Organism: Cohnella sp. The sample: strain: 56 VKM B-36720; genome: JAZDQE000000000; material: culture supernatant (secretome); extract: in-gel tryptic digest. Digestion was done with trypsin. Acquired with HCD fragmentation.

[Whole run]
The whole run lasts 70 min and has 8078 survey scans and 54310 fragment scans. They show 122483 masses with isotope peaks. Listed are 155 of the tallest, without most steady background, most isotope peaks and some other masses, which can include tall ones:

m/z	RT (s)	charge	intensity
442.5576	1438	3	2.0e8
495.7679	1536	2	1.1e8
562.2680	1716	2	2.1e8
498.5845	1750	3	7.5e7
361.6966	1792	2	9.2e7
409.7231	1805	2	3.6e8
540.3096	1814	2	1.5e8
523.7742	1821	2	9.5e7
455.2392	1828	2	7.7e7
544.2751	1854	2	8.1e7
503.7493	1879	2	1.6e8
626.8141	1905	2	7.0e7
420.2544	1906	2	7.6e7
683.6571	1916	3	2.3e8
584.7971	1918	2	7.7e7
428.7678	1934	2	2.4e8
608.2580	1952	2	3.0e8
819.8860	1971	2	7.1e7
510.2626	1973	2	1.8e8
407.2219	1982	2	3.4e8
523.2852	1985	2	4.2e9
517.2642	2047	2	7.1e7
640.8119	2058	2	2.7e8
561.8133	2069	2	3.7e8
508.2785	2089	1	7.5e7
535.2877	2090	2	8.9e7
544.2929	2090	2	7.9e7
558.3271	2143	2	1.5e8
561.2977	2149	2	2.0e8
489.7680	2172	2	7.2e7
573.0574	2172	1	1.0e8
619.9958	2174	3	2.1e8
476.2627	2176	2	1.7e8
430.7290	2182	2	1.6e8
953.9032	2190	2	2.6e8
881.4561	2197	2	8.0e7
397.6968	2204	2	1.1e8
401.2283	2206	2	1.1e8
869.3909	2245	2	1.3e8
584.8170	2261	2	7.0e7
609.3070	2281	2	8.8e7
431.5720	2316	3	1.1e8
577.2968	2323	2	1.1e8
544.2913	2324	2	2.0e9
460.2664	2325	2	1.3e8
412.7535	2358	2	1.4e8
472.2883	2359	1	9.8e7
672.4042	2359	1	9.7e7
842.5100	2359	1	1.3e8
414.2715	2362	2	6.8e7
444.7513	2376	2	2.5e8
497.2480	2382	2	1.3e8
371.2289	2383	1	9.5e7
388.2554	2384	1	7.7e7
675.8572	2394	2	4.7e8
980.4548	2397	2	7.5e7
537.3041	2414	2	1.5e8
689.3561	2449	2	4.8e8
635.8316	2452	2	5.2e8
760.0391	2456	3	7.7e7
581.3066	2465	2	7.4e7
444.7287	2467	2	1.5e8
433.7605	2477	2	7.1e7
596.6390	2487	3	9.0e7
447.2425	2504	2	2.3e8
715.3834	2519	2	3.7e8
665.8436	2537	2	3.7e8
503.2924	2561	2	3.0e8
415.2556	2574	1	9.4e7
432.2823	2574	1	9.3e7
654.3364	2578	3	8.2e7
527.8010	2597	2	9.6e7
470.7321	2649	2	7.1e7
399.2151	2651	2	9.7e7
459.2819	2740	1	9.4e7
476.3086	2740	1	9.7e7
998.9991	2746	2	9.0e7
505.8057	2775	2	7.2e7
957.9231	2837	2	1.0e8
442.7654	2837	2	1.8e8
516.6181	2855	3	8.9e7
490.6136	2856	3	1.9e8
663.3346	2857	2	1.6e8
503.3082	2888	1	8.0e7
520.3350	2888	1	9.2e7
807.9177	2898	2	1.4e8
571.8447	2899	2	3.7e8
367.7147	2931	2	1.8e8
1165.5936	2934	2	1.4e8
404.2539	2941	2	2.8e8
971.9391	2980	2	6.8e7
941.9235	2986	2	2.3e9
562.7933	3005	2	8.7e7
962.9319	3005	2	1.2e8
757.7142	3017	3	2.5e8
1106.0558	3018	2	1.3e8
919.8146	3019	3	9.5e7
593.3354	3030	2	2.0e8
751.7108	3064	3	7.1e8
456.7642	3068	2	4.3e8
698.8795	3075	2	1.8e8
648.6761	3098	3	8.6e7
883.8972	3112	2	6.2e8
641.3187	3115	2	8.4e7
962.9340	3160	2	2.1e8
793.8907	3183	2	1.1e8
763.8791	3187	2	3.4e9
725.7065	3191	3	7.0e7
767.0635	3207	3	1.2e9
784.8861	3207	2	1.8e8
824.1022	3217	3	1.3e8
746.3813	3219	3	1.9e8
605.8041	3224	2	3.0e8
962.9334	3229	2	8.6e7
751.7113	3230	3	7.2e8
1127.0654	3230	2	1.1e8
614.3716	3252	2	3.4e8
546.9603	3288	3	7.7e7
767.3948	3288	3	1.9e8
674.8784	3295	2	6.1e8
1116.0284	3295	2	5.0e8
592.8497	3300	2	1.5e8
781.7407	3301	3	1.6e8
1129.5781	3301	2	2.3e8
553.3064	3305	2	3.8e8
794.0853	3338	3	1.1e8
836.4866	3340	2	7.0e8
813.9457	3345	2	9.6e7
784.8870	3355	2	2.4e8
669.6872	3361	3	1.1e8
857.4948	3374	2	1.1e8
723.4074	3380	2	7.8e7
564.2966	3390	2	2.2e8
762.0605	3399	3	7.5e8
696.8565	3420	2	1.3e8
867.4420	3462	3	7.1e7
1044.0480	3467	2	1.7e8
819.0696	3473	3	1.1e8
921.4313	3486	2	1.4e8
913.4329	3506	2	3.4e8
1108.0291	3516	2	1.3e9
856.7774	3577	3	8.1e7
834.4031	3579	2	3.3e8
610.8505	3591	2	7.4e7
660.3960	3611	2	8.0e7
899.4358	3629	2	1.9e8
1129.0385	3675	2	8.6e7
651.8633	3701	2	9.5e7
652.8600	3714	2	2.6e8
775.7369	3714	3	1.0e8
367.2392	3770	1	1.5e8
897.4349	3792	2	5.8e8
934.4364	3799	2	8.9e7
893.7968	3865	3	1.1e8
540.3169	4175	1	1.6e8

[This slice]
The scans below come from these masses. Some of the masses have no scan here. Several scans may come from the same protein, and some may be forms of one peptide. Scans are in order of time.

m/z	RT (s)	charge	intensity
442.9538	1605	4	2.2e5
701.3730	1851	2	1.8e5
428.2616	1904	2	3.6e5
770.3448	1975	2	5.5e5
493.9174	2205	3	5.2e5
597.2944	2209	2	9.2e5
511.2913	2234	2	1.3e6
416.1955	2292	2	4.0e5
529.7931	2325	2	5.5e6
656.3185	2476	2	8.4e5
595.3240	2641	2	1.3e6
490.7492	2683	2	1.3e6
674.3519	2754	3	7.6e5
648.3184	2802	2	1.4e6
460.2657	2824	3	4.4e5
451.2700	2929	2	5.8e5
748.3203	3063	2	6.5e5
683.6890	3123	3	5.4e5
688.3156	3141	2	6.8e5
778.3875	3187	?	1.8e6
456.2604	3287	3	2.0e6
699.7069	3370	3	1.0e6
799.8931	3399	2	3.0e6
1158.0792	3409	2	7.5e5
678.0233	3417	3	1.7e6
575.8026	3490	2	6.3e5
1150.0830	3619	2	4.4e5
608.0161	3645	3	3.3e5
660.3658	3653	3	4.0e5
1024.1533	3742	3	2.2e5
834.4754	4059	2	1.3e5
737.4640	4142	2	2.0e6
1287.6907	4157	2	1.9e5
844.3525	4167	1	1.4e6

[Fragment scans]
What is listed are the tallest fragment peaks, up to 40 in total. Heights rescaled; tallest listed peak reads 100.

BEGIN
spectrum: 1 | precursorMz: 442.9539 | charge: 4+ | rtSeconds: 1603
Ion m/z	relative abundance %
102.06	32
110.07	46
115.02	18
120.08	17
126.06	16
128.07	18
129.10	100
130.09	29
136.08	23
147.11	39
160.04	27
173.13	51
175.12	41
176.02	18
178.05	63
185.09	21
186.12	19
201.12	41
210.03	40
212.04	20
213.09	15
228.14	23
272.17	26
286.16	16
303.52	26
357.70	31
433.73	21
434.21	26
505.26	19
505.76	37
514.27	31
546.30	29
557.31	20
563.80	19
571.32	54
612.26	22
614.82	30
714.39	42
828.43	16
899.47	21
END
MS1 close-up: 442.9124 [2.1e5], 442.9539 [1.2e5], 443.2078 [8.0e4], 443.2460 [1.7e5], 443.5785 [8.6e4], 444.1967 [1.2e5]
Sequences that fit: no reliable match

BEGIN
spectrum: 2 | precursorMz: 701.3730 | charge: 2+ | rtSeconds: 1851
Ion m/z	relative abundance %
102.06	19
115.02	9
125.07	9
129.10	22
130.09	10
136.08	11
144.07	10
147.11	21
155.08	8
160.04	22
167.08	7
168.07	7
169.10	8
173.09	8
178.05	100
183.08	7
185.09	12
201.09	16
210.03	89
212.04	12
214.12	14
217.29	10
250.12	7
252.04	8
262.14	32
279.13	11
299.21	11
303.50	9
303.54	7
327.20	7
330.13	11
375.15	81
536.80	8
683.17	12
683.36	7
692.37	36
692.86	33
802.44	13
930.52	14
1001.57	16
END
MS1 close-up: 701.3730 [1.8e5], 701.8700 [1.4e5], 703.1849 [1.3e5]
Sequences that fit:
#1 EAEAAKENALIDK (fairly confident)
From: Trigger factor (tig, A0ABT6TFU6, Cohnella hashimotonis)
Fragment ions:
* 147.11 = y1
* 262.14 = y2
* 802.44 = y7
* 930.52 = y8
* 1001.57 = y9
* 536.80 = y10^2
* 201.09 = b2
* 330.13 = b3
* 129.10 = y1-H2O
* 130.09 = y1-NH3
* 183.08 = b2-H2O
* 102.06 = a1
* 173.09 = a2
* 692.37 = precursor-H2O^2
* 692.86 = precursor-NH3^2

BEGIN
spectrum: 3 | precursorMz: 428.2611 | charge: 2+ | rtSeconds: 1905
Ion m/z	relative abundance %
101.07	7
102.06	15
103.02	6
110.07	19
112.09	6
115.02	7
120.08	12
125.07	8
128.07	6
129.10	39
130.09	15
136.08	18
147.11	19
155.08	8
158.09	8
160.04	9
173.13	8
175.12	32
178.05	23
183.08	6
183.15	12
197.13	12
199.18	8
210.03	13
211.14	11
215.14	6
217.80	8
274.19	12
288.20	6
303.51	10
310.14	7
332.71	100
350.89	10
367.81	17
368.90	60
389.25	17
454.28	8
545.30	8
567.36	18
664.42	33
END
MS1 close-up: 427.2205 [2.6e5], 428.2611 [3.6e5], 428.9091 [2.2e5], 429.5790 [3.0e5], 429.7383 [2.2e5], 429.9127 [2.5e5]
Sequences that fit: no reliable match

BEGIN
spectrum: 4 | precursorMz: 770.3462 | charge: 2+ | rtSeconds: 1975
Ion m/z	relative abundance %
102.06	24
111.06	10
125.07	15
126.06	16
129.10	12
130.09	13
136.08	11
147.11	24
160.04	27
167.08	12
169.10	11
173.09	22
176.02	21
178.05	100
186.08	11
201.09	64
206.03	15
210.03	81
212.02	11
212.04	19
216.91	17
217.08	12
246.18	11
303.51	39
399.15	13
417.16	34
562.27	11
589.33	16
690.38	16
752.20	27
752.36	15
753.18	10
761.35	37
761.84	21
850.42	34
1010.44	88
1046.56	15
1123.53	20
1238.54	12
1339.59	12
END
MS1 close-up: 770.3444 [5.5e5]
Sequences that fit:
#1 AETDIC(+57.02)C(+57.02)TSANAVK (confident)
From: Quinolinate synthase (nadA, A0ABT6TSR5, Cohnella hashimotonis)
Fragment ions:
* 147.11 = y1
* 246.18 = y2
* 589.33 = y6
* 690.38 = y7
* 850.42 = y8
* 1010.44 = y9
* 1123.53 = y10
* 562.27 = y10^2
* 1238.54 = y11
* 1339.59 = y12
* 201.09 = b2
* 417.16 = b4
* 129.10 = y1-H2O
* 130.09 = y1-NH3
* 399.15 = b4-H2O
* 173.09 = a2
* 761.35 = precursor-H2O^2
* 761.84 = precursor-NH3^2
* 217.08 = int TD
* 102.06 = Imm-E

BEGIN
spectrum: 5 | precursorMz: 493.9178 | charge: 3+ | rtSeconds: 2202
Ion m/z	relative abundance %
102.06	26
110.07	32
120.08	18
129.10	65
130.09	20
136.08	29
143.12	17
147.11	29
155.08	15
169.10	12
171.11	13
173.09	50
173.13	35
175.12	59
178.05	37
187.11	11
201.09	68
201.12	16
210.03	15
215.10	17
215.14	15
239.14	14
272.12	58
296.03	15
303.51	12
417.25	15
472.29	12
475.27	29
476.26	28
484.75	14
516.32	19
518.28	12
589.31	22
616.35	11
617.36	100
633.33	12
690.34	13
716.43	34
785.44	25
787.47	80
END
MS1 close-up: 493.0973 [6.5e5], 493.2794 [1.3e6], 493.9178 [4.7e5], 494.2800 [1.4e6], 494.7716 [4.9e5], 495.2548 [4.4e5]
Sequences that fit:
#1 VDSPDKTFHFASK with an M+1 precursor (leaning)
From: Quinolinate synthase (nadA, A0ABT6TSR5, Cohnella hashimotonis), if the peptide is right
Fragment ions:
* 147.11 = y1
* 589.31 = y5
* 690.34 = y12^2
* 215.10 = b2
* 129.10 = y1-H2O
* 130.09 = y1-NH3
* 187.11 = a2
* 110.07 = Imm-H
* 120.08 = Imm-F

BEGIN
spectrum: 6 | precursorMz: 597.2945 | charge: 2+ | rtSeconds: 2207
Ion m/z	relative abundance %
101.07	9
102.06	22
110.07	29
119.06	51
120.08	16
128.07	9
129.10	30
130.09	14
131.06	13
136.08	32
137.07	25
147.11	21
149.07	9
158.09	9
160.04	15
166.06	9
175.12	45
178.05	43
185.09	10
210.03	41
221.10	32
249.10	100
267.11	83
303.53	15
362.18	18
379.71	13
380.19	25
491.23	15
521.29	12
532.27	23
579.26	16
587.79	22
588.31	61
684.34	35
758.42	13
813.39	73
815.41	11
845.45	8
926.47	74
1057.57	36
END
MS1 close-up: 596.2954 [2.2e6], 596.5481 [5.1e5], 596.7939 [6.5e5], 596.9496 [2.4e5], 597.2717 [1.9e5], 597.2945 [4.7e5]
Sequences that fit:
#1 EHIEYQFAR with an M+1 precursor (confident)
From: NAD(P)/FAD-dependent oxidoreductase (KB449_04890, A0ABT6TBR7, Cohnella hashimotonis)
Fragment ions:
* 175.12 = y1
* 521.29 = y4
* 684.34 = y5
* 813.39 = y6
* 926.47 = y7
* 532.27 = y8^2
* 267.11 = b2
* 380.19 = b3
* 158.09 = y1-NH3
* 249.10 = b2-H2O
* 362.18 = b3-H2O
* 102.06 = a1
* 587.79 = precursor-H2O^2
* 101.07 = Imm-Q
* 110.07 = Imm-H
* 120.08 = Imm-F
* 136.08 = Imm-Y

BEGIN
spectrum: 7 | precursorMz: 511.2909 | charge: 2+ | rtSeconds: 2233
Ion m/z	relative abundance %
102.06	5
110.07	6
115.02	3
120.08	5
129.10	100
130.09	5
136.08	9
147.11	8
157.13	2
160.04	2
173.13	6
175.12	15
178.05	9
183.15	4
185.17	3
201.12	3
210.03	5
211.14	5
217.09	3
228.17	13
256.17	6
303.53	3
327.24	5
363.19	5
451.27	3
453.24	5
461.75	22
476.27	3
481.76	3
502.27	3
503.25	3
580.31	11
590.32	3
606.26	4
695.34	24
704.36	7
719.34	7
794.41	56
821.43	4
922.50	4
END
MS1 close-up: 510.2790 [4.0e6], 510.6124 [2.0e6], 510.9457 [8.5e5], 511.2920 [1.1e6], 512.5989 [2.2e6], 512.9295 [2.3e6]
Sequences that fit:
#1 VKVDEYLR (confident)
From: NAD(P)/FAD-dependent oxidoreductase (KB449_04890, A0ABT6TBR7, Cohnella hashimotonis)
Fragment ions:
* 175.12 = y1
* 451.27 = y3
* 580.31 = y4
* 695.34 = y5
* 794.41 = y6
* 922.50 = y7
* 461.75 = y7^2
* 228.17 = b2
* 327.24 = b3
* 453.24 = y7-NH3^2
* 211.14 = b2-NH3
* 102.06 = Imm-E
* 136.08 = Imm-Y

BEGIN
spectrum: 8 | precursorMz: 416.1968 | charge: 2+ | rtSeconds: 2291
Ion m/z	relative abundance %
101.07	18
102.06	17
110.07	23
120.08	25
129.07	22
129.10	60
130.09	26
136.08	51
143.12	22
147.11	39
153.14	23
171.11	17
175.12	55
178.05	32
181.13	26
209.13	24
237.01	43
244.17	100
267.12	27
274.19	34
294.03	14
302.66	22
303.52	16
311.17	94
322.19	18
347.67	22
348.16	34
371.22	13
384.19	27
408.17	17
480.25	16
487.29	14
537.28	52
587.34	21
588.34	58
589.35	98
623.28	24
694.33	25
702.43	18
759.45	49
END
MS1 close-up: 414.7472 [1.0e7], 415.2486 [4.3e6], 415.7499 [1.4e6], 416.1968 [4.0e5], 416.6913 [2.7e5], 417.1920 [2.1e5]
Sequences that fit:
#1 M(+15.99)FGGFTR (leaning)
From: Cell shape-determining protein MreB (mreB, A0ABT6TDT0, Cohnella hashimotonis), if the peptide is right
Fragment ions:
* 175.12 = y1
* 480.25 = y4
* 537.28 = y5
* 267.12 = a2
* 384.19 = precursor-CH4SO^2
* 120.08 = Imm-F

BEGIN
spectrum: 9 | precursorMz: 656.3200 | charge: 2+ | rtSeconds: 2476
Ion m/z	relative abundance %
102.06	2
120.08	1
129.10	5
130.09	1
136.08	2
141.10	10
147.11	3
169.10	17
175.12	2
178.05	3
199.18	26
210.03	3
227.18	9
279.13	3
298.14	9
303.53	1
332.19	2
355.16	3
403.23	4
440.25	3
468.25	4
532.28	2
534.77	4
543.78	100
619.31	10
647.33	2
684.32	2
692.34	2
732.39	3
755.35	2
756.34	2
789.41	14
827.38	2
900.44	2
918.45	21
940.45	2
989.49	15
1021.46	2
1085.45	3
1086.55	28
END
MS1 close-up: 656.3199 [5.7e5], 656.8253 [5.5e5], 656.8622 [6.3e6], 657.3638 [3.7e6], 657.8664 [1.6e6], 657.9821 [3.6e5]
Sequences that fit:
#1 LIEEAGFETM(+15.99)R (fairly confident)
From: NAD(P)/FAD-dependent oxidoreductase (KB449_04890, A0ABT6TBR7, Cohnella hashimotonis)
Fragment ions:
* 175.12 = y1
* 756.34 = y6
* 827.38 = y7
* 1085.45 = y9
* 227.18 = b2
* 692.34 = y6-CH4SO
* 1021.46 = y9-CH4SO
* 199.18 = a2
* 102.06 = Imm-E
* 120.08 = Imm-F

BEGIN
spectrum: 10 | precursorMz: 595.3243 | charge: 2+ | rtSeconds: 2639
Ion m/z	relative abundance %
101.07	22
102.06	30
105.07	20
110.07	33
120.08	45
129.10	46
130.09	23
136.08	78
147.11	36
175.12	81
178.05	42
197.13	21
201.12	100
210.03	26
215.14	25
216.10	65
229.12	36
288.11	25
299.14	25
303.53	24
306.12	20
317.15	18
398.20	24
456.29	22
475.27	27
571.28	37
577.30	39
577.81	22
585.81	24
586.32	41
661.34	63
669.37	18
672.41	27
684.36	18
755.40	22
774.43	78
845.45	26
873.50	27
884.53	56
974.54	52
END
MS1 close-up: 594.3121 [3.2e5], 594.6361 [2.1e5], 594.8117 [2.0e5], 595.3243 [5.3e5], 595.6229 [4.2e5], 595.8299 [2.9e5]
Sequences that fit:
#1 SQTVIWSGGVR (confident)
From: NAD(P)/FAD-dependent oxidoreductase (KB449_04890, A0ABT6TBR7, Cohnella hashimotonis)
Fragment ions:
* 175.12 = y1
* 475.27 = y5
* 661.34 = y6
* 774.43 = y7
* 873.50 = y8
* 974.54 = y9
* 216.10 = b2
* 317.15 = b3
* 299.14 = b3-H2O
* 398.20 = b4-H2O
* 586.32 = precursor-H2O^2
* 101.07 = Imm-Q

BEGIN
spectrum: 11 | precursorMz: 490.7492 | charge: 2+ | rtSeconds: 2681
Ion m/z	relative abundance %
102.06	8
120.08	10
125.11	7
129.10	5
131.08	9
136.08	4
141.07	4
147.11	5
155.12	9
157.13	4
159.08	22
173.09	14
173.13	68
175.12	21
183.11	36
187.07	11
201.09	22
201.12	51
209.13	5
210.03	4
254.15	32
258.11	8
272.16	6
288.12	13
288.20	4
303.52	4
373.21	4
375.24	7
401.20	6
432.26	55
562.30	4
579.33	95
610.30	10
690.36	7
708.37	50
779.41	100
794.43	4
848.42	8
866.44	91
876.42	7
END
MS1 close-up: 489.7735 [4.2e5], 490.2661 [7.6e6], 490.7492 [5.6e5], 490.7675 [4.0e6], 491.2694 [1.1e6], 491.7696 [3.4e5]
Sequences that fit:
#1 GEAIGMAFGK (fairly confident)
From: NAD(P)/FAD-dependent oxidoreductase (KB449_04890, A0ABT6TBR7, Cohnella hashimotonis)
Fragment ions:
* 147.11 = y1
* 610.30 = y6
* 794.43 = y8
* 187.07 = b2
* 258.11 = b3
* 129.10 = y1-H2O
* 159.08 = a2
* 102.06 = Imm-E
* 120.08 = Imm-F

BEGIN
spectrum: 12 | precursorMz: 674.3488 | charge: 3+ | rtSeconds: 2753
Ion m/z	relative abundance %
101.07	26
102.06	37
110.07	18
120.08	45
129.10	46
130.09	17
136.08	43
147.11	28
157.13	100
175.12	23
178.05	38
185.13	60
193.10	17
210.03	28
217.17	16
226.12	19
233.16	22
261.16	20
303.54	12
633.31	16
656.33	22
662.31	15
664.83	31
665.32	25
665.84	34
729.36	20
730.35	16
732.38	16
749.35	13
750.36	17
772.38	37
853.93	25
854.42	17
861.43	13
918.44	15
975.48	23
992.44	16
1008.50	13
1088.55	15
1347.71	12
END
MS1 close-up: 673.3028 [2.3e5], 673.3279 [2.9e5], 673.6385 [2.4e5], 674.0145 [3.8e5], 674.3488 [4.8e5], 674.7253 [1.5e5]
Sequences that fit:
#1 ALETMQPQIHVPQDVADK with an M+1 precursor (fairly confident)
From: Quinolinate synthase (nadA, A0ABT6TSR5, Cohnella hashimotonis)
Fragment ions:
* 147.11 = y1
* 772.38 = y7
* 1008.50 = y9
* 853.93 = y15^2
* 918.44 = y16^2
* 185.13 = b2
* 129.10 = y1-H2O
* 130.09 = y1-NH3
* 854.42 = y8-NH3
* 729.36 = y13-NH3^2
* 664.83 = b12-NH3^2
* 157.13 = a2
* 101.07 = Imm-Q
* 102.06 = Imm-E
* 110.07 = Imm-H

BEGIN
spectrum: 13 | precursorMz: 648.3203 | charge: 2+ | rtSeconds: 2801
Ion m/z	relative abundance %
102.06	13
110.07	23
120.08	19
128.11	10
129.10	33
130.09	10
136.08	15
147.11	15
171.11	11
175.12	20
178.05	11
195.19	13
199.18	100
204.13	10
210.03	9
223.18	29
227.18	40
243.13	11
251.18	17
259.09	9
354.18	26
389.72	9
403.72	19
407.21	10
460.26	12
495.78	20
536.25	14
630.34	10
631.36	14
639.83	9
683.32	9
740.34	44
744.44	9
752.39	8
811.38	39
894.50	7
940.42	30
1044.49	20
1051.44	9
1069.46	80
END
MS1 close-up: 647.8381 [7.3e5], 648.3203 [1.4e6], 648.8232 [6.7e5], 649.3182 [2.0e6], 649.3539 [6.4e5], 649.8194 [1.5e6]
Relative to scan 9, this peptide measures about 16.00 Da lighter. Recurring here: scan 9's b2 and y1. Shifted by that mass: scan 9's y6 to 740.34, y7 to 811.38, y9 to 1069.46.
Sequences that fit:
#1 LIEEAGFETMR (confident)
From: NAD(P)/FAD-dependent oxidoreductase (KB449_04890, A0ABT6TBR7, Cohnella hashimotonis)
Fragment ions:
* 175.12 = y1
* 407.21 = y3
* 536.25 = y4
* 683.32 = y5
* 740.34 = y6
* 811.38 = y7
* 940.42 = y8
* 1069.46 = y9
* 227.18 = b2
* 1051.44 = y9-H2O
* 199.18 = a2
* 243.13 = int IE
* 259.09 = int EE
* 102.06 = Imm-E
* 120.08 = Imm-F

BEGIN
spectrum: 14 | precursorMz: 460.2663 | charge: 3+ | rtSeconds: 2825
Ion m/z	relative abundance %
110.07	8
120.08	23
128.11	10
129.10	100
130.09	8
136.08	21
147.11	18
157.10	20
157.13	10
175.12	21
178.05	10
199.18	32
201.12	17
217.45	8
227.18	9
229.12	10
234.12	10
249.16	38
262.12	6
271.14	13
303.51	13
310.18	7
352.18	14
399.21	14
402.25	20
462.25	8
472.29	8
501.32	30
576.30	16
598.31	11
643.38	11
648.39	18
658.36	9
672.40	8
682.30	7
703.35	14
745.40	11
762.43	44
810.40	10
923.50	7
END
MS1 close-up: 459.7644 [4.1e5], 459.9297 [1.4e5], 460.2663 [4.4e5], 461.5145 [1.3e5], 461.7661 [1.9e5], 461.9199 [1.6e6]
Sequences that fit:
#1 LIDILKNEEYK with an M+1 precursor (fairly confident)
From: DNA topoisomerase (ATP-hydrolyzing) (parE, A0ABT6TGY6, Cohnella hashimotonis)
Fragment ions:
* 147.11 = y1
* 310.18 = y2
* 682.30 = y5
* 810.40 = y6
* 923.50 = y7
* 462.25 = y7^2
* 576.30 = y9^2
* 227.18 = b2
* 129.10 = y1-H2O
* 130.09 = y1-NH3
* 199.18 = a2
* 136.08 = Imm-Y

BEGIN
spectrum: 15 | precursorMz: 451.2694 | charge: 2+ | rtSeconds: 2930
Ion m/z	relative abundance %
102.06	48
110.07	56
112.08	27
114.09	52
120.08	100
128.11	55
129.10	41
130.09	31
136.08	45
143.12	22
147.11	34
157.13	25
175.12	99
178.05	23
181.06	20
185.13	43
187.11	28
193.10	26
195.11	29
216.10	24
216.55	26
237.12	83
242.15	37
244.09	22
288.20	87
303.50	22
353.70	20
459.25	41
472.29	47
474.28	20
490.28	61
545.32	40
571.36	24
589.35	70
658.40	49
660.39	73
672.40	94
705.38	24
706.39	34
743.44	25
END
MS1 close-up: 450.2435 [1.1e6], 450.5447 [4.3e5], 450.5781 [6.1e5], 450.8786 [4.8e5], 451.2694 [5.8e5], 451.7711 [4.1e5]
Sequences that fit:
#1 AGLAVAIMR (confident)
From: L-fucose isomerase (fucI, A0ABT6TFW0, Cohnella hashimotonis)
Fragment ions:
* 175.12 = y1
* 490.28 = y4
* 589.35 = y5
* 660.39 = y6
* 242.15 = b3

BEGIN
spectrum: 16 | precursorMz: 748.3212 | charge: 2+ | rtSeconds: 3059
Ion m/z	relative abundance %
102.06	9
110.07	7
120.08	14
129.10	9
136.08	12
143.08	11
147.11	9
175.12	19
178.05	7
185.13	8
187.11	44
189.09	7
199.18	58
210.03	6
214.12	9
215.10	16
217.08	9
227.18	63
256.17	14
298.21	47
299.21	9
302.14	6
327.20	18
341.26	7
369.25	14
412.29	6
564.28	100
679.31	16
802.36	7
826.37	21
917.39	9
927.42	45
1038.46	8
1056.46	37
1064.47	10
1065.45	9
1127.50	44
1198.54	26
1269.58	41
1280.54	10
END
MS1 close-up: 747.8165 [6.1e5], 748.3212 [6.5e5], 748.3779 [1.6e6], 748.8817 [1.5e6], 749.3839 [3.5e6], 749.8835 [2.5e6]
Sequences that fit:
#1 DVSEFDTFDEYK with an M+1 precursor (fairly confident)
From: Trigger factor (tig, A0ABT6TFU6, Cohnella hashimotonis)
Fragment ions:
* 147.11 = y1
* 802.36 = y6
* 917.39 = y7
* 1064.47 = y8
* 1280.54 = y10
* 215.10 = b2
* 302.14 = b3
* 129.10 = y1-H2O
* 187.11 = a2
* 102.06 = Imm-E
* 120.08 = Imm-F
* 136.08 = Imm-Y

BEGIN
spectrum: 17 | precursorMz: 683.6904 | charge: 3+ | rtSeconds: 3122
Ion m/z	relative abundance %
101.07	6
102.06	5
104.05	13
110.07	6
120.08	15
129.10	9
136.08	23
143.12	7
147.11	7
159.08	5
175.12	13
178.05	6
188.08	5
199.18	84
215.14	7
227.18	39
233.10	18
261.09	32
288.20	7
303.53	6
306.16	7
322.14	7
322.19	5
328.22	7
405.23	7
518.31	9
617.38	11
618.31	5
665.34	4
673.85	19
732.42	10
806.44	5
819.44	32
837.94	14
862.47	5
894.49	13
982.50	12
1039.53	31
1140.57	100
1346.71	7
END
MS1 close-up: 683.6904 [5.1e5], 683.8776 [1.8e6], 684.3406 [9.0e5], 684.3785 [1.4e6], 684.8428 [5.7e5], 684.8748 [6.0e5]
Sequences that fit:
#1 MEIGSAM(+15.99)PLDKIESIEIR with an M+1 precursor (tentative)
From: a variant or close relative of Cell shape-determining protein MreB (mreB, A0ABT6TDT0, Cohnella hashimotonis), if the peptide is right
Fragment ions:
* 175.12 = y1
* 288.20 = y2
* 837.94 = y15^2
* 894.49 = y16^2
* 261.09 = b2
* 233.10 = a2
* 102.06 = Imm-E
* 104.05 = Imm-M

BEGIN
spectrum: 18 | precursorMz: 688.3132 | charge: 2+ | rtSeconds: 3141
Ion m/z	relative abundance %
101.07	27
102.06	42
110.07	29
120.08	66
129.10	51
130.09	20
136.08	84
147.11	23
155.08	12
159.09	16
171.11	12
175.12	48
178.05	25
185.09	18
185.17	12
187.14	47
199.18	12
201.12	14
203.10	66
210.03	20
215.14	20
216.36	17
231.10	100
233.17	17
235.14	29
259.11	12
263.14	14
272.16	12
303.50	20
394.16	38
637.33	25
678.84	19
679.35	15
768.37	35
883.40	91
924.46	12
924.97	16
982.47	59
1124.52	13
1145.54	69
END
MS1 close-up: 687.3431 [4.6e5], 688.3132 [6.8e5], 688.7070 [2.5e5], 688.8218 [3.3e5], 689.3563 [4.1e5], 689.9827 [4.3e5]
Sequences that fit:
#1 TEYVDMSEFVR (confident)
From: L-fucose isomerase (fucI, A0ABT6TFW0, Cohnella hashimotonis)
Fragment ions:
* 175.12 = y1
* 637.33 = y5
* 768.37 = y6
* 883.40 = y7
* 982.47 = y8
* 1145.54 = y9
* 231.10 = b2
* 394.16 = b3
* 203.10 = a2
* 235.14 = int YV-CO
* 263.14 = int YV
* 102.06 = Imm-E
* 120.08 = Imm-F
* 136.08 = Imm-Y

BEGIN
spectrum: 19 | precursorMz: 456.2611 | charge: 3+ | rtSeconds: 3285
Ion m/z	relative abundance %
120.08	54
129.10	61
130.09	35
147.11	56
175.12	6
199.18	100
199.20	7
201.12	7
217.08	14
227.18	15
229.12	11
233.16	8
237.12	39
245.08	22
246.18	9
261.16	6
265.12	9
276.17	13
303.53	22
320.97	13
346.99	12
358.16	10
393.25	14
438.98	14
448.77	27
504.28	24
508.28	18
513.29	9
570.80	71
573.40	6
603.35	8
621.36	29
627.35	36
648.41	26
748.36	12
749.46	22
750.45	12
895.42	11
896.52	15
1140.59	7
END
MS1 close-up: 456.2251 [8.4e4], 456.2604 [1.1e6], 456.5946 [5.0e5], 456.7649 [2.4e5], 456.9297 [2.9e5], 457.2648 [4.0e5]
Sequences that fit:
#1 LIDEFKIDFVK (confident)
From: NAD(P)/FAD-dependent oxidoreductase (KB449_04890, A0ABT6TBR7, Cohnella hashimotonis)
Fragment ions:
* 147.11 = y1
* 246.18 = y2
* 393.25 = y3
* 508.28 = y4
* 621.36 = y5
* 749.46 = y6
* 896.52 = y7
* 448.77 = y7^2
* 513.29 = y8^2
* 1140.59 = y9
* 570.80 = y9^2
* 627.35 = y10^2
* 227.18 = b2
* 129.10 = y1-H2O
* 130.09 = y1-NH3
* 603.35 = y5-H2O
* 504.28 = y8-H2O^2
* 199.18 = a2
* 201.12 = int ID-CO
* 217.08 = int DE-CO
* 229.12 = int ID
* 245.08 = int DE
* 276.17 = int FK
* 358.16 = int IDE
* 120.08 = Imm-F

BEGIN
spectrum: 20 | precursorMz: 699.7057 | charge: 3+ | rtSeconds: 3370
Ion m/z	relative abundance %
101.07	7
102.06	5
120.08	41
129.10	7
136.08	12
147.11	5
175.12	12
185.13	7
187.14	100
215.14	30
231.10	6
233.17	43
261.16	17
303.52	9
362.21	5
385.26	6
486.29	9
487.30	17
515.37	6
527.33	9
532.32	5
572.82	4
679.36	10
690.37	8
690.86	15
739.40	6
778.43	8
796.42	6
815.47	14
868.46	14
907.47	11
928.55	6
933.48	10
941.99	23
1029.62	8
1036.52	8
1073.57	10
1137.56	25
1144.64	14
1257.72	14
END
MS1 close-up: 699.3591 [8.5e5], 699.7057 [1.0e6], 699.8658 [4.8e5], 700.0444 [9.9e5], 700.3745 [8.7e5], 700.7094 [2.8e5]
Sequences that fit:
#1 TIFGSNGYIDTLNADLKVR (confident)
From: Trigger factor (tig, A0ABT6TFU6, Cohnella hashimotonis)
Fragment ions:
* 175.12 = y1
* 515.37 = y4
* 815.47 = y7
* 928.55 = y8
* 1029.62 = y9
* 1144.64 = y10
* 572.82 = y10^2
* 1257.72 = y11
* 739.40 = y13^2
* 796.42 = y14^2
* 868.46 = y16^2
* 941.99 = y17^2
* 215.14 = b2
* 362.21 = b3
* 385.26 = y3-NH3
* 933.48 = y17-NH3^2
* 187.14 = a2
* 233.17 = int IF-CO
* 261.16 = int IF
* 120.08 = Imm-F
* 136.08 = Imm-Y

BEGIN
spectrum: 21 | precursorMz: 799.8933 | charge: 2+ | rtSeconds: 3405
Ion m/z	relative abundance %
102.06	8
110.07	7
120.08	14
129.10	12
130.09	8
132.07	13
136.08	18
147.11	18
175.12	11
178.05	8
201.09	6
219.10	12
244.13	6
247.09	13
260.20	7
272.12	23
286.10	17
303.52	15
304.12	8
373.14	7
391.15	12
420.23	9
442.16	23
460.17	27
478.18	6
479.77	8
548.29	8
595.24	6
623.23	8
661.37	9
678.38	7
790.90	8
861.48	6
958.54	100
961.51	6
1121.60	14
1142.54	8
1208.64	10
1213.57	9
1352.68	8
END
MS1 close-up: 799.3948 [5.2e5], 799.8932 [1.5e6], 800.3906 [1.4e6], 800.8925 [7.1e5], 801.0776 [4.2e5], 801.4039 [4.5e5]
Sequences that fit:
#1 DGVIADFDTTATMIK with an M+1 precursor (fairly confident)
From: Cell shape-determining protein MreB (mreB, A0ABT6TDT0, Cohnella hashimotonis)
Fragment ions:
* 147.11 = y1
* 260.20 = y2
* 1142.54 = y10
* 1213.57 = y11
* 272.12 = b3
* 129.10 = y1-H2O
* 130.09 = y1-NH3
* 244.13 = a3
* 120.08 = Imm-F

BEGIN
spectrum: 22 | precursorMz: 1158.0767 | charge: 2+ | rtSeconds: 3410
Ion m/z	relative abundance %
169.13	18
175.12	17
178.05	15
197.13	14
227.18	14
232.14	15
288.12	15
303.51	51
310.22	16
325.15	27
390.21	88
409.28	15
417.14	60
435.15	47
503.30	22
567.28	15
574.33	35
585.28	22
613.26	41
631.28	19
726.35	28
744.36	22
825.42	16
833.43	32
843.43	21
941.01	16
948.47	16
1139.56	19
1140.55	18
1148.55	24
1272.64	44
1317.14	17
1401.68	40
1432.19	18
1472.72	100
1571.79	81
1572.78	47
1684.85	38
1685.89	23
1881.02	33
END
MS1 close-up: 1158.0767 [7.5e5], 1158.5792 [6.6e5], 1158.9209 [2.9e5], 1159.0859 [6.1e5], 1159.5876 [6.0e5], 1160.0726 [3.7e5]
Sequences that fit:
#1 ETGM(+15.99)PVLVAENPLDC(+57.02)VAIGTGR (tentative)
#2 ETGM(+15.99)PVIVAENPLDC(+57.02)VAIGTGR (tentative)
From: Cell shape-determining protein MreB (mreB, A0ABT6TDT0, Cohnella hashimotonis)
Fragment ions (best match):
* 175.12 = y1
* 232.14 = y2
* 390.21 = y4
* 503.30 = y5
* 574.33 = y6
* 833.43 = y8
* 948.47 = y9
* 1272.64 = y12
* 1401.68 = y13
* 1472.72 = y14
* 1571.79 = y15
* 1684.85 = y16
* 1881.02 = y18
* 941.01 = y18^2
* 288.12 = b3
* 435.15 = b4
* 631.28 = b6
* 744.36 = b7
* 843.43 = b8
* 417.14 = b4-H2O
* 567.28 = b6-CH4SO
* 613.26 = b6-H2O
* 726.35 = b7-H2O
* 825.42 = b8-H2O
* 1139.56 = b11-H2O
* 1140.55 = b11-NH3
* 169.13 = int PV-CO
* 197.13 = int PV
* 310.22 = int PVL
* 409.28 = int PVLV
* 585.28 = int PLDC(+57.02)V

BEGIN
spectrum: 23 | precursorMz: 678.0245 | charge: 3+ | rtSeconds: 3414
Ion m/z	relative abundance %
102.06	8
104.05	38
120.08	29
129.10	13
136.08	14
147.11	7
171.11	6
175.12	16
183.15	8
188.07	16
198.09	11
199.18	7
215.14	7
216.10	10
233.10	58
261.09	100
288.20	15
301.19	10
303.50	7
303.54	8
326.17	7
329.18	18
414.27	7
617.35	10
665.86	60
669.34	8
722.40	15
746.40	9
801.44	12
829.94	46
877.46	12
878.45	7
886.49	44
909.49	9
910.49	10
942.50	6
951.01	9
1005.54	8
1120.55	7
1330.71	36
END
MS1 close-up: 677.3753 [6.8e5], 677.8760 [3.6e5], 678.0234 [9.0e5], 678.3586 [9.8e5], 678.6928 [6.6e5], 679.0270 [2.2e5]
Sequences that fit:
#1 MEIGSAMPLDKIESIEIR (confident)
From: a variant or close relative of Cell shape-determining protein MreB (mreB, A0ABT6TDT0, Cohnella hashimotonis)
Fragment ions:
* 175.12 = y1
* 288.20 = y2
* 617.35 = y5
* 746.40 = y6
* 722.40 = y12^2
* 801.44 = y14^2
* 829.94 = y15^2
* 886.49 = y16^2
* 951.01 = y17^2
* 261.09 = b2
* 942.50 = y17-NH3^2
* 233.10 = a2
* 171.11 = int IG
* 198.09 = int GSA-H2O
* 216.10 = int GSA
* 326.17 = int PLD
* 329.18 = int IGSA
* 102.06 = Imm-E
* 104.05 = Imm-M

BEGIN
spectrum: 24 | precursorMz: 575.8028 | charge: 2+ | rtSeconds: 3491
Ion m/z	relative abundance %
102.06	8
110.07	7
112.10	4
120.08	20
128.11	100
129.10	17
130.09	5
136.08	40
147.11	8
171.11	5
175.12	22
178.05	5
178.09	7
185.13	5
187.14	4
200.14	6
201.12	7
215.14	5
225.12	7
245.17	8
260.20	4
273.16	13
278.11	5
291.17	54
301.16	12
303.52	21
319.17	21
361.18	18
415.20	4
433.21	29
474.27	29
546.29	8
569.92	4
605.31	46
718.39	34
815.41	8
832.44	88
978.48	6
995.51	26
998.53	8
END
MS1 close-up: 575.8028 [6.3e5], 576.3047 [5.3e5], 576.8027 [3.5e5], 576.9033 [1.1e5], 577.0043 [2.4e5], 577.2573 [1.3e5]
Sequences that fit:
#1 (+42.01)-LYNLMIGER (leaning)
From: Cell shape-determining protein MreB (mreB, A0ABT6TDT0, Cohnella hashimotonis), if the peptide is right
Fragment ions:
* 175.12 = y1
* 361.18 = y3
* 474.27 = y4
* 605.31 = y5
* 718.39 = y6
* 832.44 = y7
* 995.51 = y8
* 319.17 = b2
* 433.21 = b3
* 546.29 = b4
* 815.41 = y7-NH3
* 978.48 = y8-NH3
* 301.16 = b2-H2O
* 415.20 = b3-H2O
* 128.11 = a1
* 291.17 = a2
* 171.11 = int IG
* 278.11 = int YN
* 102.06 = Imm-E
* 136.08 = Imm-Y

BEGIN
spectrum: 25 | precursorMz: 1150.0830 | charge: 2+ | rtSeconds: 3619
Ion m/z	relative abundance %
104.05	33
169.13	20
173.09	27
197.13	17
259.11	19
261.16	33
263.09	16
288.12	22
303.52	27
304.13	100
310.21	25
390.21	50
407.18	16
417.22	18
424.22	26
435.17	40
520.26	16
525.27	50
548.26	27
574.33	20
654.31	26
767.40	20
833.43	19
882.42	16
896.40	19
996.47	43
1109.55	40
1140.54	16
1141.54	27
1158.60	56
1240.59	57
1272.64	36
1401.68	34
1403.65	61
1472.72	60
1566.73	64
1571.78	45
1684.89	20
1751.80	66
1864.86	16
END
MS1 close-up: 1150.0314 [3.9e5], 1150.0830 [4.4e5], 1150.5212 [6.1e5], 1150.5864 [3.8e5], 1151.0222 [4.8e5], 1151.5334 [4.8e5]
Sequences that fit:
#1 ETGMPVLVAENPLDC(+57.02)VAIGTGR (tentative)
#2 ETGMPVIVAENPLDC(+57.02)VAIGTGR (tentative)
From: Cell shape-determining protein MreB (mreB, A0ABT6TDT0, Cohnella hashimotonis)
Fragment ions (best match):
* 390.21 = y4
* 574.33 = y6
* 833.43 = y8
* 1158.60 = y11
* 1272.64 = y12
* 1401.68 = y13
* 1472.72 = y14
* 1571.78 = y15
* 1684.89 = y16
* 288.12 = b3
* 310.21 = int PVL
* 104.05 = Imm-M

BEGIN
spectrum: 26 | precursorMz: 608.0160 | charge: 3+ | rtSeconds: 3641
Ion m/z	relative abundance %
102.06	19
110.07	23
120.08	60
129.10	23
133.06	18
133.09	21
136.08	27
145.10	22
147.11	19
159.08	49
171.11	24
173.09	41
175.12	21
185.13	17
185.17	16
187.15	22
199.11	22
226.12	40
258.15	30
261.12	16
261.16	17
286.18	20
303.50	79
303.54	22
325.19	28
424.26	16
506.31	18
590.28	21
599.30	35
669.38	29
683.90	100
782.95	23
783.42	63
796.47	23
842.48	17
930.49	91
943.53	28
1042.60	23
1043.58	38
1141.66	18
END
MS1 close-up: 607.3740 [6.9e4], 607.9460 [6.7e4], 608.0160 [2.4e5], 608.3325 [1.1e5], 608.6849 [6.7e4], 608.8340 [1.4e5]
Sequences that fit:
#1 TGVPTPQVVFTILHAGGK (confident)
From: DNA topoisomerase (ATP-hydrolyzing) (parE, A0ABT6TGY6, Cohnella hashimotonis)
Fragment ions:
* 147.11 = y1
* 261.16 = y3
* 796.47 = y8
* 943.53 = y9
* 1042.60 = y10
* 1141.66 = y11
* 683.90 = y13^2
* 782.95 = y15^2
* 159.08 = b2
* 258.15 = b3
* 129.10 = y1-H2O
* 325.19 = int PQV
* 110.07 = Imm-H
* 120.08 = Imm-F

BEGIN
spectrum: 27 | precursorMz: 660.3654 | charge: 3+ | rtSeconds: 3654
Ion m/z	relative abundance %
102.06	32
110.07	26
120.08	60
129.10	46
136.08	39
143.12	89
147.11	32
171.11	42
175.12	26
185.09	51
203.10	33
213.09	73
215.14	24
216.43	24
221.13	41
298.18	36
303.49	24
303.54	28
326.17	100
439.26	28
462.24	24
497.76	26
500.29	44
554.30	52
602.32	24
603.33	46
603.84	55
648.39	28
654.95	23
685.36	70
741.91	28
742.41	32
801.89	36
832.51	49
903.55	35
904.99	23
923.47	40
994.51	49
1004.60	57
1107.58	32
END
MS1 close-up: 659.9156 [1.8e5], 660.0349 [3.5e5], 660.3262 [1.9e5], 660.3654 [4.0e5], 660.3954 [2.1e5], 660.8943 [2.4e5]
Sequences that fit:
#1 AVPDLLYVLAGQTHPEVR with an M+1 precursor (confident)
From: Glycosyltransferase family 4 protein (KB449_21770, A0ABT6TLA3, Cohnella hashimotonis)
Fragment ions:
* 175.12 = y1
* 500.29 = y4
* 923.47 = y8
* 462.24 = y8^2
* 994.51 = y9
* 497.76 = y9^2
* 1107.58 = y10
* 554.30 = y10^2
* 603.84 = y11^2
* 685.36 = y12^2
* 741.91 = y13^2
* 603.33 = y16^3
* 171.11 = b2
* 143.12 = a2
* 326.17 = int PDL
* 439.26 = int PDLL
* 602.32 = int PDLLY
* 102.06 = Imm-E
* 110.07 = Imm-H
* 136.08 = Imm-Y
* 742.41 = y13^2+i

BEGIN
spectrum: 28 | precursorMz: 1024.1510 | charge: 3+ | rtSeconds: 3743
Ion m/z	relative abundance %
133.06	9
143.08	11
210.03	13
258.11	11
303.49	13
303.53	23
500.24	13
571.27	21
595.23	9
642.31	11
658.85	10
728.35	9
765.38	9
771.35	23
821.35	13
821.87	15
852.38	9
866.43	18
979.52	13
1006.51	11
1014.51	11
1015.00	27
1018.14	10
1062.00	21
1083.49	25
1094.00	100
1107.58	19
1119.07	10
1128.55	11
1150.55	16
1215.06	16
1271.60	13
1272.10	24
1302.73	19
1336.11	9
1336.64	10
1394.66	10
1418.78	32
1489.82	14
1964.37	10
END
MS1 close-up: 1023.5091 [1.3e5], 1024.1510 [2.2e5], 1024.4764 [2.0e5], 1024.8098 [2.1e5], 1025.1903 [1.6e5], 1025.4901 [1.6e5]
Sequences that fit:
#1 AAEGAELEIPAAMIESEIDSM(+15.99)LKDFESR with an M+2 precursor (tentative)
From: Trigger factor (tig, A0ABT6TFU6, Cohnella hashimotonis), if the peptide is right
Fragment ions:
* 1128.55 = y9
* 143.08 = b2
* 642.31 = b7
* 771.35 = b8
* 866.43 = b9-H2O

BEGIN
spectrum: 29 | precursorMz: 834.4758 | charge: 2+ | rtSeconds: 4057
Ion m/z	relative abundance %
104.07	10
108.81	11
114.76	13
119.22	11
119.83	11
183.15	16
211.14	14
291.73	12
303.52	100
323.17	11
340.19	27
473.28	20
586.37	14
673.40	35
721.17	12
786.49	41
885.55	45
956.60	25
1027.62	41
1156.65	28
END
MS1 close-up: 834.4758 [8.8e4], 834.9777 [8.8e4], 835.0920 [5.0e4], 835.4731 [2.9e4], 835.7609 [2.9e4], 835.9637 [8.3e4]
Sequences that fit:
#1 SVDPLEAAVLSIGQIR (confident)
From: Amidohydrolase (KB449_15855, A0ABT6TI24, Cohnella hashimotonis)
Fragment ions:
* 473.28 = y4
* 586.37 = y5
* 673.40 = y6
* 786.49 = y7
* 885.55 = y8
* 956.60 = y9
* 1027.62 = y10
* 1156.65 = y11
* 183.15 = int PL-CO
* 211.14 = int PL
* 340.19 = int PLE

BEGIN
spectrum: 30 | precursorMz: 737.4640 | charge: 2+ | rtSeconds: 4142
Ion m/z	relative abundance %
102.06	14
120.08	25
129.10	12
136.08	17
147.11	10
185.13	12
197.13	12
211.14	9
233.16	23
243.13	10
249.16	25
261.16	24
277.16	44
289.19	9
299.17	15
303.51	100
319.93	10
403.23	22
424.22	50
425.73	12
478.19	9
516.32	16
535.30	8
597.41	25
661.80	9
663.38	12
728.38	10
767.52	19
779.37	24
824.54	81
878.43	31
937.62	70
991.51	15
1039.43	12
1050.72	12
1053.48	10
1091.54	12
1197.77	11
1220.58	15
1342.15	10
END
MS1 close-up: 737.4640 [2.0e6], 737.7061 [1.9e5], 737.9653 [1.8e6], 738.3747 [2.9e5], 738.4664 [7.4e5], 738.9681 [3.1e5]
Sequences that fit:
#1 YLFIIGGIPLVLR (fairly confident)
From: NAD(P)/FAD-dependent oxidoreductase (KB449_04890, A0ABT6TBR7, Cohnella hashimotonis)
Fragment ions:
* 597.41 = y5
* 767.52 = y7
* 824.54 = y8
* 937.62 = y9
* 1050.72 = y10
* 1197.77 = y11
* 277.16 = b2
* 424.22 = b3
* 249.16 = a2
* 233.16 = int LF-CO
* 261.16 = int LF
* 120.08 = Imm-F
* 136.08 = Imm-Y

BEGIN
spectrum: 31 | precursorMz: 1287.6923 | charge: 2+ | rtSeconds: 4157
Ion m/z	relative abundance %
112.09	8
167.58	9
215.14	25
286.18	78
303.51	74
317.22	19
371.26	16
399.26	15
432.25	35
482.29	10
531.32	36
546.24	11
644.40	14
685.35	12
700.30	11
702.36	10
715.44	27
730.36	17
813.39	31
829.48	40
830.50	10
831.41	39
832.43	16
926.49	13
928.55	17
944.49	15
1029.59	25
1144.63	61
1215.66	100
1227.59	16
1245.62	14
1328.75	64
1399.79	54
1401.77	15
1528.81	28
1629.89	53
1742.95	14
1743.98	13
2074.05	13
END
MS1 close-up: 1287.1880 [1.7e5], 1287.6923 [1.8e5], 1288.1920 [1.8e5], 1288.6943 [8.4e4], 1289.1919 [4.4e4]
Sequences that fit:
#1 TLAITSDEITEALADTVNAIVDAVK with an M+1 precursor (confident)
From: Cell shape-determining protein MreB (mreB, A0ABT6TDT0, Cohnella hashimotonis)
Fragment ions:
* 317.22 = y3
* 432.25 = y4
* 531.32 = y5
* 644.40 = y6
* 715.44 = y7
* 829.48 = y8
* 928.55 = y9
* 1029.59 = y10
* 1144.63 = y11
* 1215.66 = y12
* 1328.75 = y13
* 1399.79 = y14
* 1528.81 = y15
* 1629.89 = y16
* 1742.95 = y17
* 2074.05 = y20
* 215.14 = b2
* 286.18 = b3
* 399.26 = b4
* 702.36 = b7
* 831.41 = b8
* 944.49 = b9
* 1245.62 = b12
* 482.29 = b5-H2O
* 813.39 = b8-H2O
* 926.49 = b9-H2O
* 1227.59 = b12-H2O
* 371.26 = a4

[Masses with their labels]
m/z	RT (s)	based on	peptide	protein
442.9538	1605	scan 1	unknown	-
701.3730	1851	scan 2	EAEAAKENALIDK	tig
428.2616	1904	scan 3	unknown	-
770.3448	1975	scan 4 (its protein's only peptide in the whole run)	AETDIC(+57.02)C(+57.02)TSANAVK	nadA (rests on one peptide)
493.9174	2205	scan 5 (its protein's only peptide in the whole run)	VDSPDKTFHFASK with an M+1 precursor (uncertain)	nadA, if the peptide is right (rests on one peptide)
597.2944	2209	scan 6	EHIEYQFAR with an M+1 precursor	NAD(P)/FAD-dependent oxidoreductase (A0ABT6TBR7)
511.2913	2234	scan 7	VKVDEYLR	NAD(P)/FAD-dependent oxidoreductase (A0ABT6TBR7)
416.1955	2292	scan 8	M(+15.99)FGGFTR (uncertain)	mreB, if the peptide is right
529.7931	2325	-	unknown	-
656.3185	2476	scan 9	LIEEAGFETM(+15.99)R	NAD(P)/FAD-dependent oxidoreductase (A0ABT6TBR7)
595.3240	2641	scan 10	SQTVIWSGGVR	NAD(P)/FAD-dependent oxidoreductase (A0ABT6TBR7)
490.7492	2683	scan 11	GEAIGMAFGK	NAD(P)/FAD-dependent oxidoreductase (A0ABT6TBR7)
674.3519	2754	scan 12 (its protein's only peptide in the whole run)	ALETMQPQIHVPQDVADK with an M+1 precursor	nadA (rests on one peptide)
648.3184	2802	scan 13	LIEEAGFETMR	NAD(P)/FAD-dependent oxidoreductase (A0ABT6TBR7)
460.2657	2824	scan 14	LIDILKNEEYK with an M+1 precursor	parE
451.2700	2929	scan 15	AGLAVAIMR	fucI
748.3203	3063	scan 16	DVSEFDTFDEYK with an M+1 precursor	tig
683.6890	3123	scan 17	MEIGSAM(+15.99)PLDKIESIEIR with an M+1 precursor (uncertain)	a variant or close relative of mreB, if the peptide is right
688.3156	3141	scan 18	TEYVDMSEFVR	fucI
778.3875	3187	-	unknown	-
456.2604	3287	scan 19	LIDEFKIDFVK	NAD(P)/FAD-dependent oxidoreductase (A0ABT6TBR7)
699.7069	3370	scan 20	TIFGSNGYIDTLNADLKVR	tig
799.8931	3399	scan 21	DGVIADFDTTATMIK with an M+1 precursor	mreB
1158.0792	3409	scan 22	ETGM(+15.99)PVLVAENPLDC(+57.02)VAIGTGR (I or L uncertain)	mreB
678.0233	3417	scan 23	MEIGSAMPLDKIESIEIR	a variant or close relative of mreB
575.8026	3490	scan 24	(+42.01)-LYNLMIGER (uncertain)	mreB, if the peptide is right
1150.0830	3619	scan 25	ETGMPVLVAENPLDC(+57.02)VAIGTGR (I or L uncertain)	mreB
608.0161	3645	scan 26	TGVPTPQVVFTILHAGGK	parE
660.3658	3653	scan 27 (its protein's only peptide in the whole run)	AVPDLLYVLAGQTHPEVR with an M+1 precursor	Glycosyltransferase family 4 protein (A0ABT6TLA3) (rests on one peptide)
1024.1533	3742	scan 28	AAEGAELEIPAAMIESEIDSM(+15.99)LKDFESR with an M+2 precursor (uncertain)	tig, if the peptide is right
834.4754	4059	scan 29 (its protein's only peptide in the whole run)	SVDPLEAAVLSIGQIR	Amidohydrolase (A0ABT6TI24) (rests on one peptide)
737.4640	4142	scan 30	YLFIIGGIPLVLR	NAD(P)/FAD-dependent oxidoreductase (A0ABT6TBR7)
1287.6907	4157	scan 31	TLAITSDEITEALADTVNAIVDAVK with an M+1 precursor	mreB
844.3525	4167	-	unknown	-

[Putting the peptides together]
- Scans 2, 16 and 20: 3 peptides of Trigger factor (tig, A0ABT6TFU6, Cohnella hashimotonis). These scans cover residues 257-268, 282-294 and 398-416 of its 429 residues. Scan 28 may belong here too.
- Scans 4 and 12: 2 peptides of Quinolinate synthase (nadA, A0ABT6TSR5, Cohnella hashimotonis). These scans cover residues 131-144 and 283-300 of its 312 residues. Scan 5 may belong here too.
- Scans 6, 7, 9, 10, 11, 13, 19 and 30: 7 peptides of NAD(P)/FAD-dependent oxidoreductase (KB449_04890, A0ABT6TBR7, Cohnella hashimotonis). These scans cover residues 69-79, 138-146, 251-261, 265-275, 278-285, 353-362 and 380-392 of its 397 residues.
- Scans 14 and 26: 2 peptides of DNA topoisomerase (ATP-hydrolyzing) (parE, A0ABT6TGY6, Cohnella hashimotonis). These scans cover residues 98-115 and 480-490 of its 657 residues.
- Scans 15 and 18: 2 peptides of L-fucose isomerase (fucI, A0ABT6TFW0, Cohnella hashimotonis). These scans cover residues 171-179 and 211-221 of its 596 residues.
- Scans 21, 22, 23, 25 and 31: 4 peptides of Cell shape-determining protein MreB (mreB, A0ABT6TDT0, Cohnella hashimotonis) or of its close relatives. Scans 8, 17 and 24 may belong here too.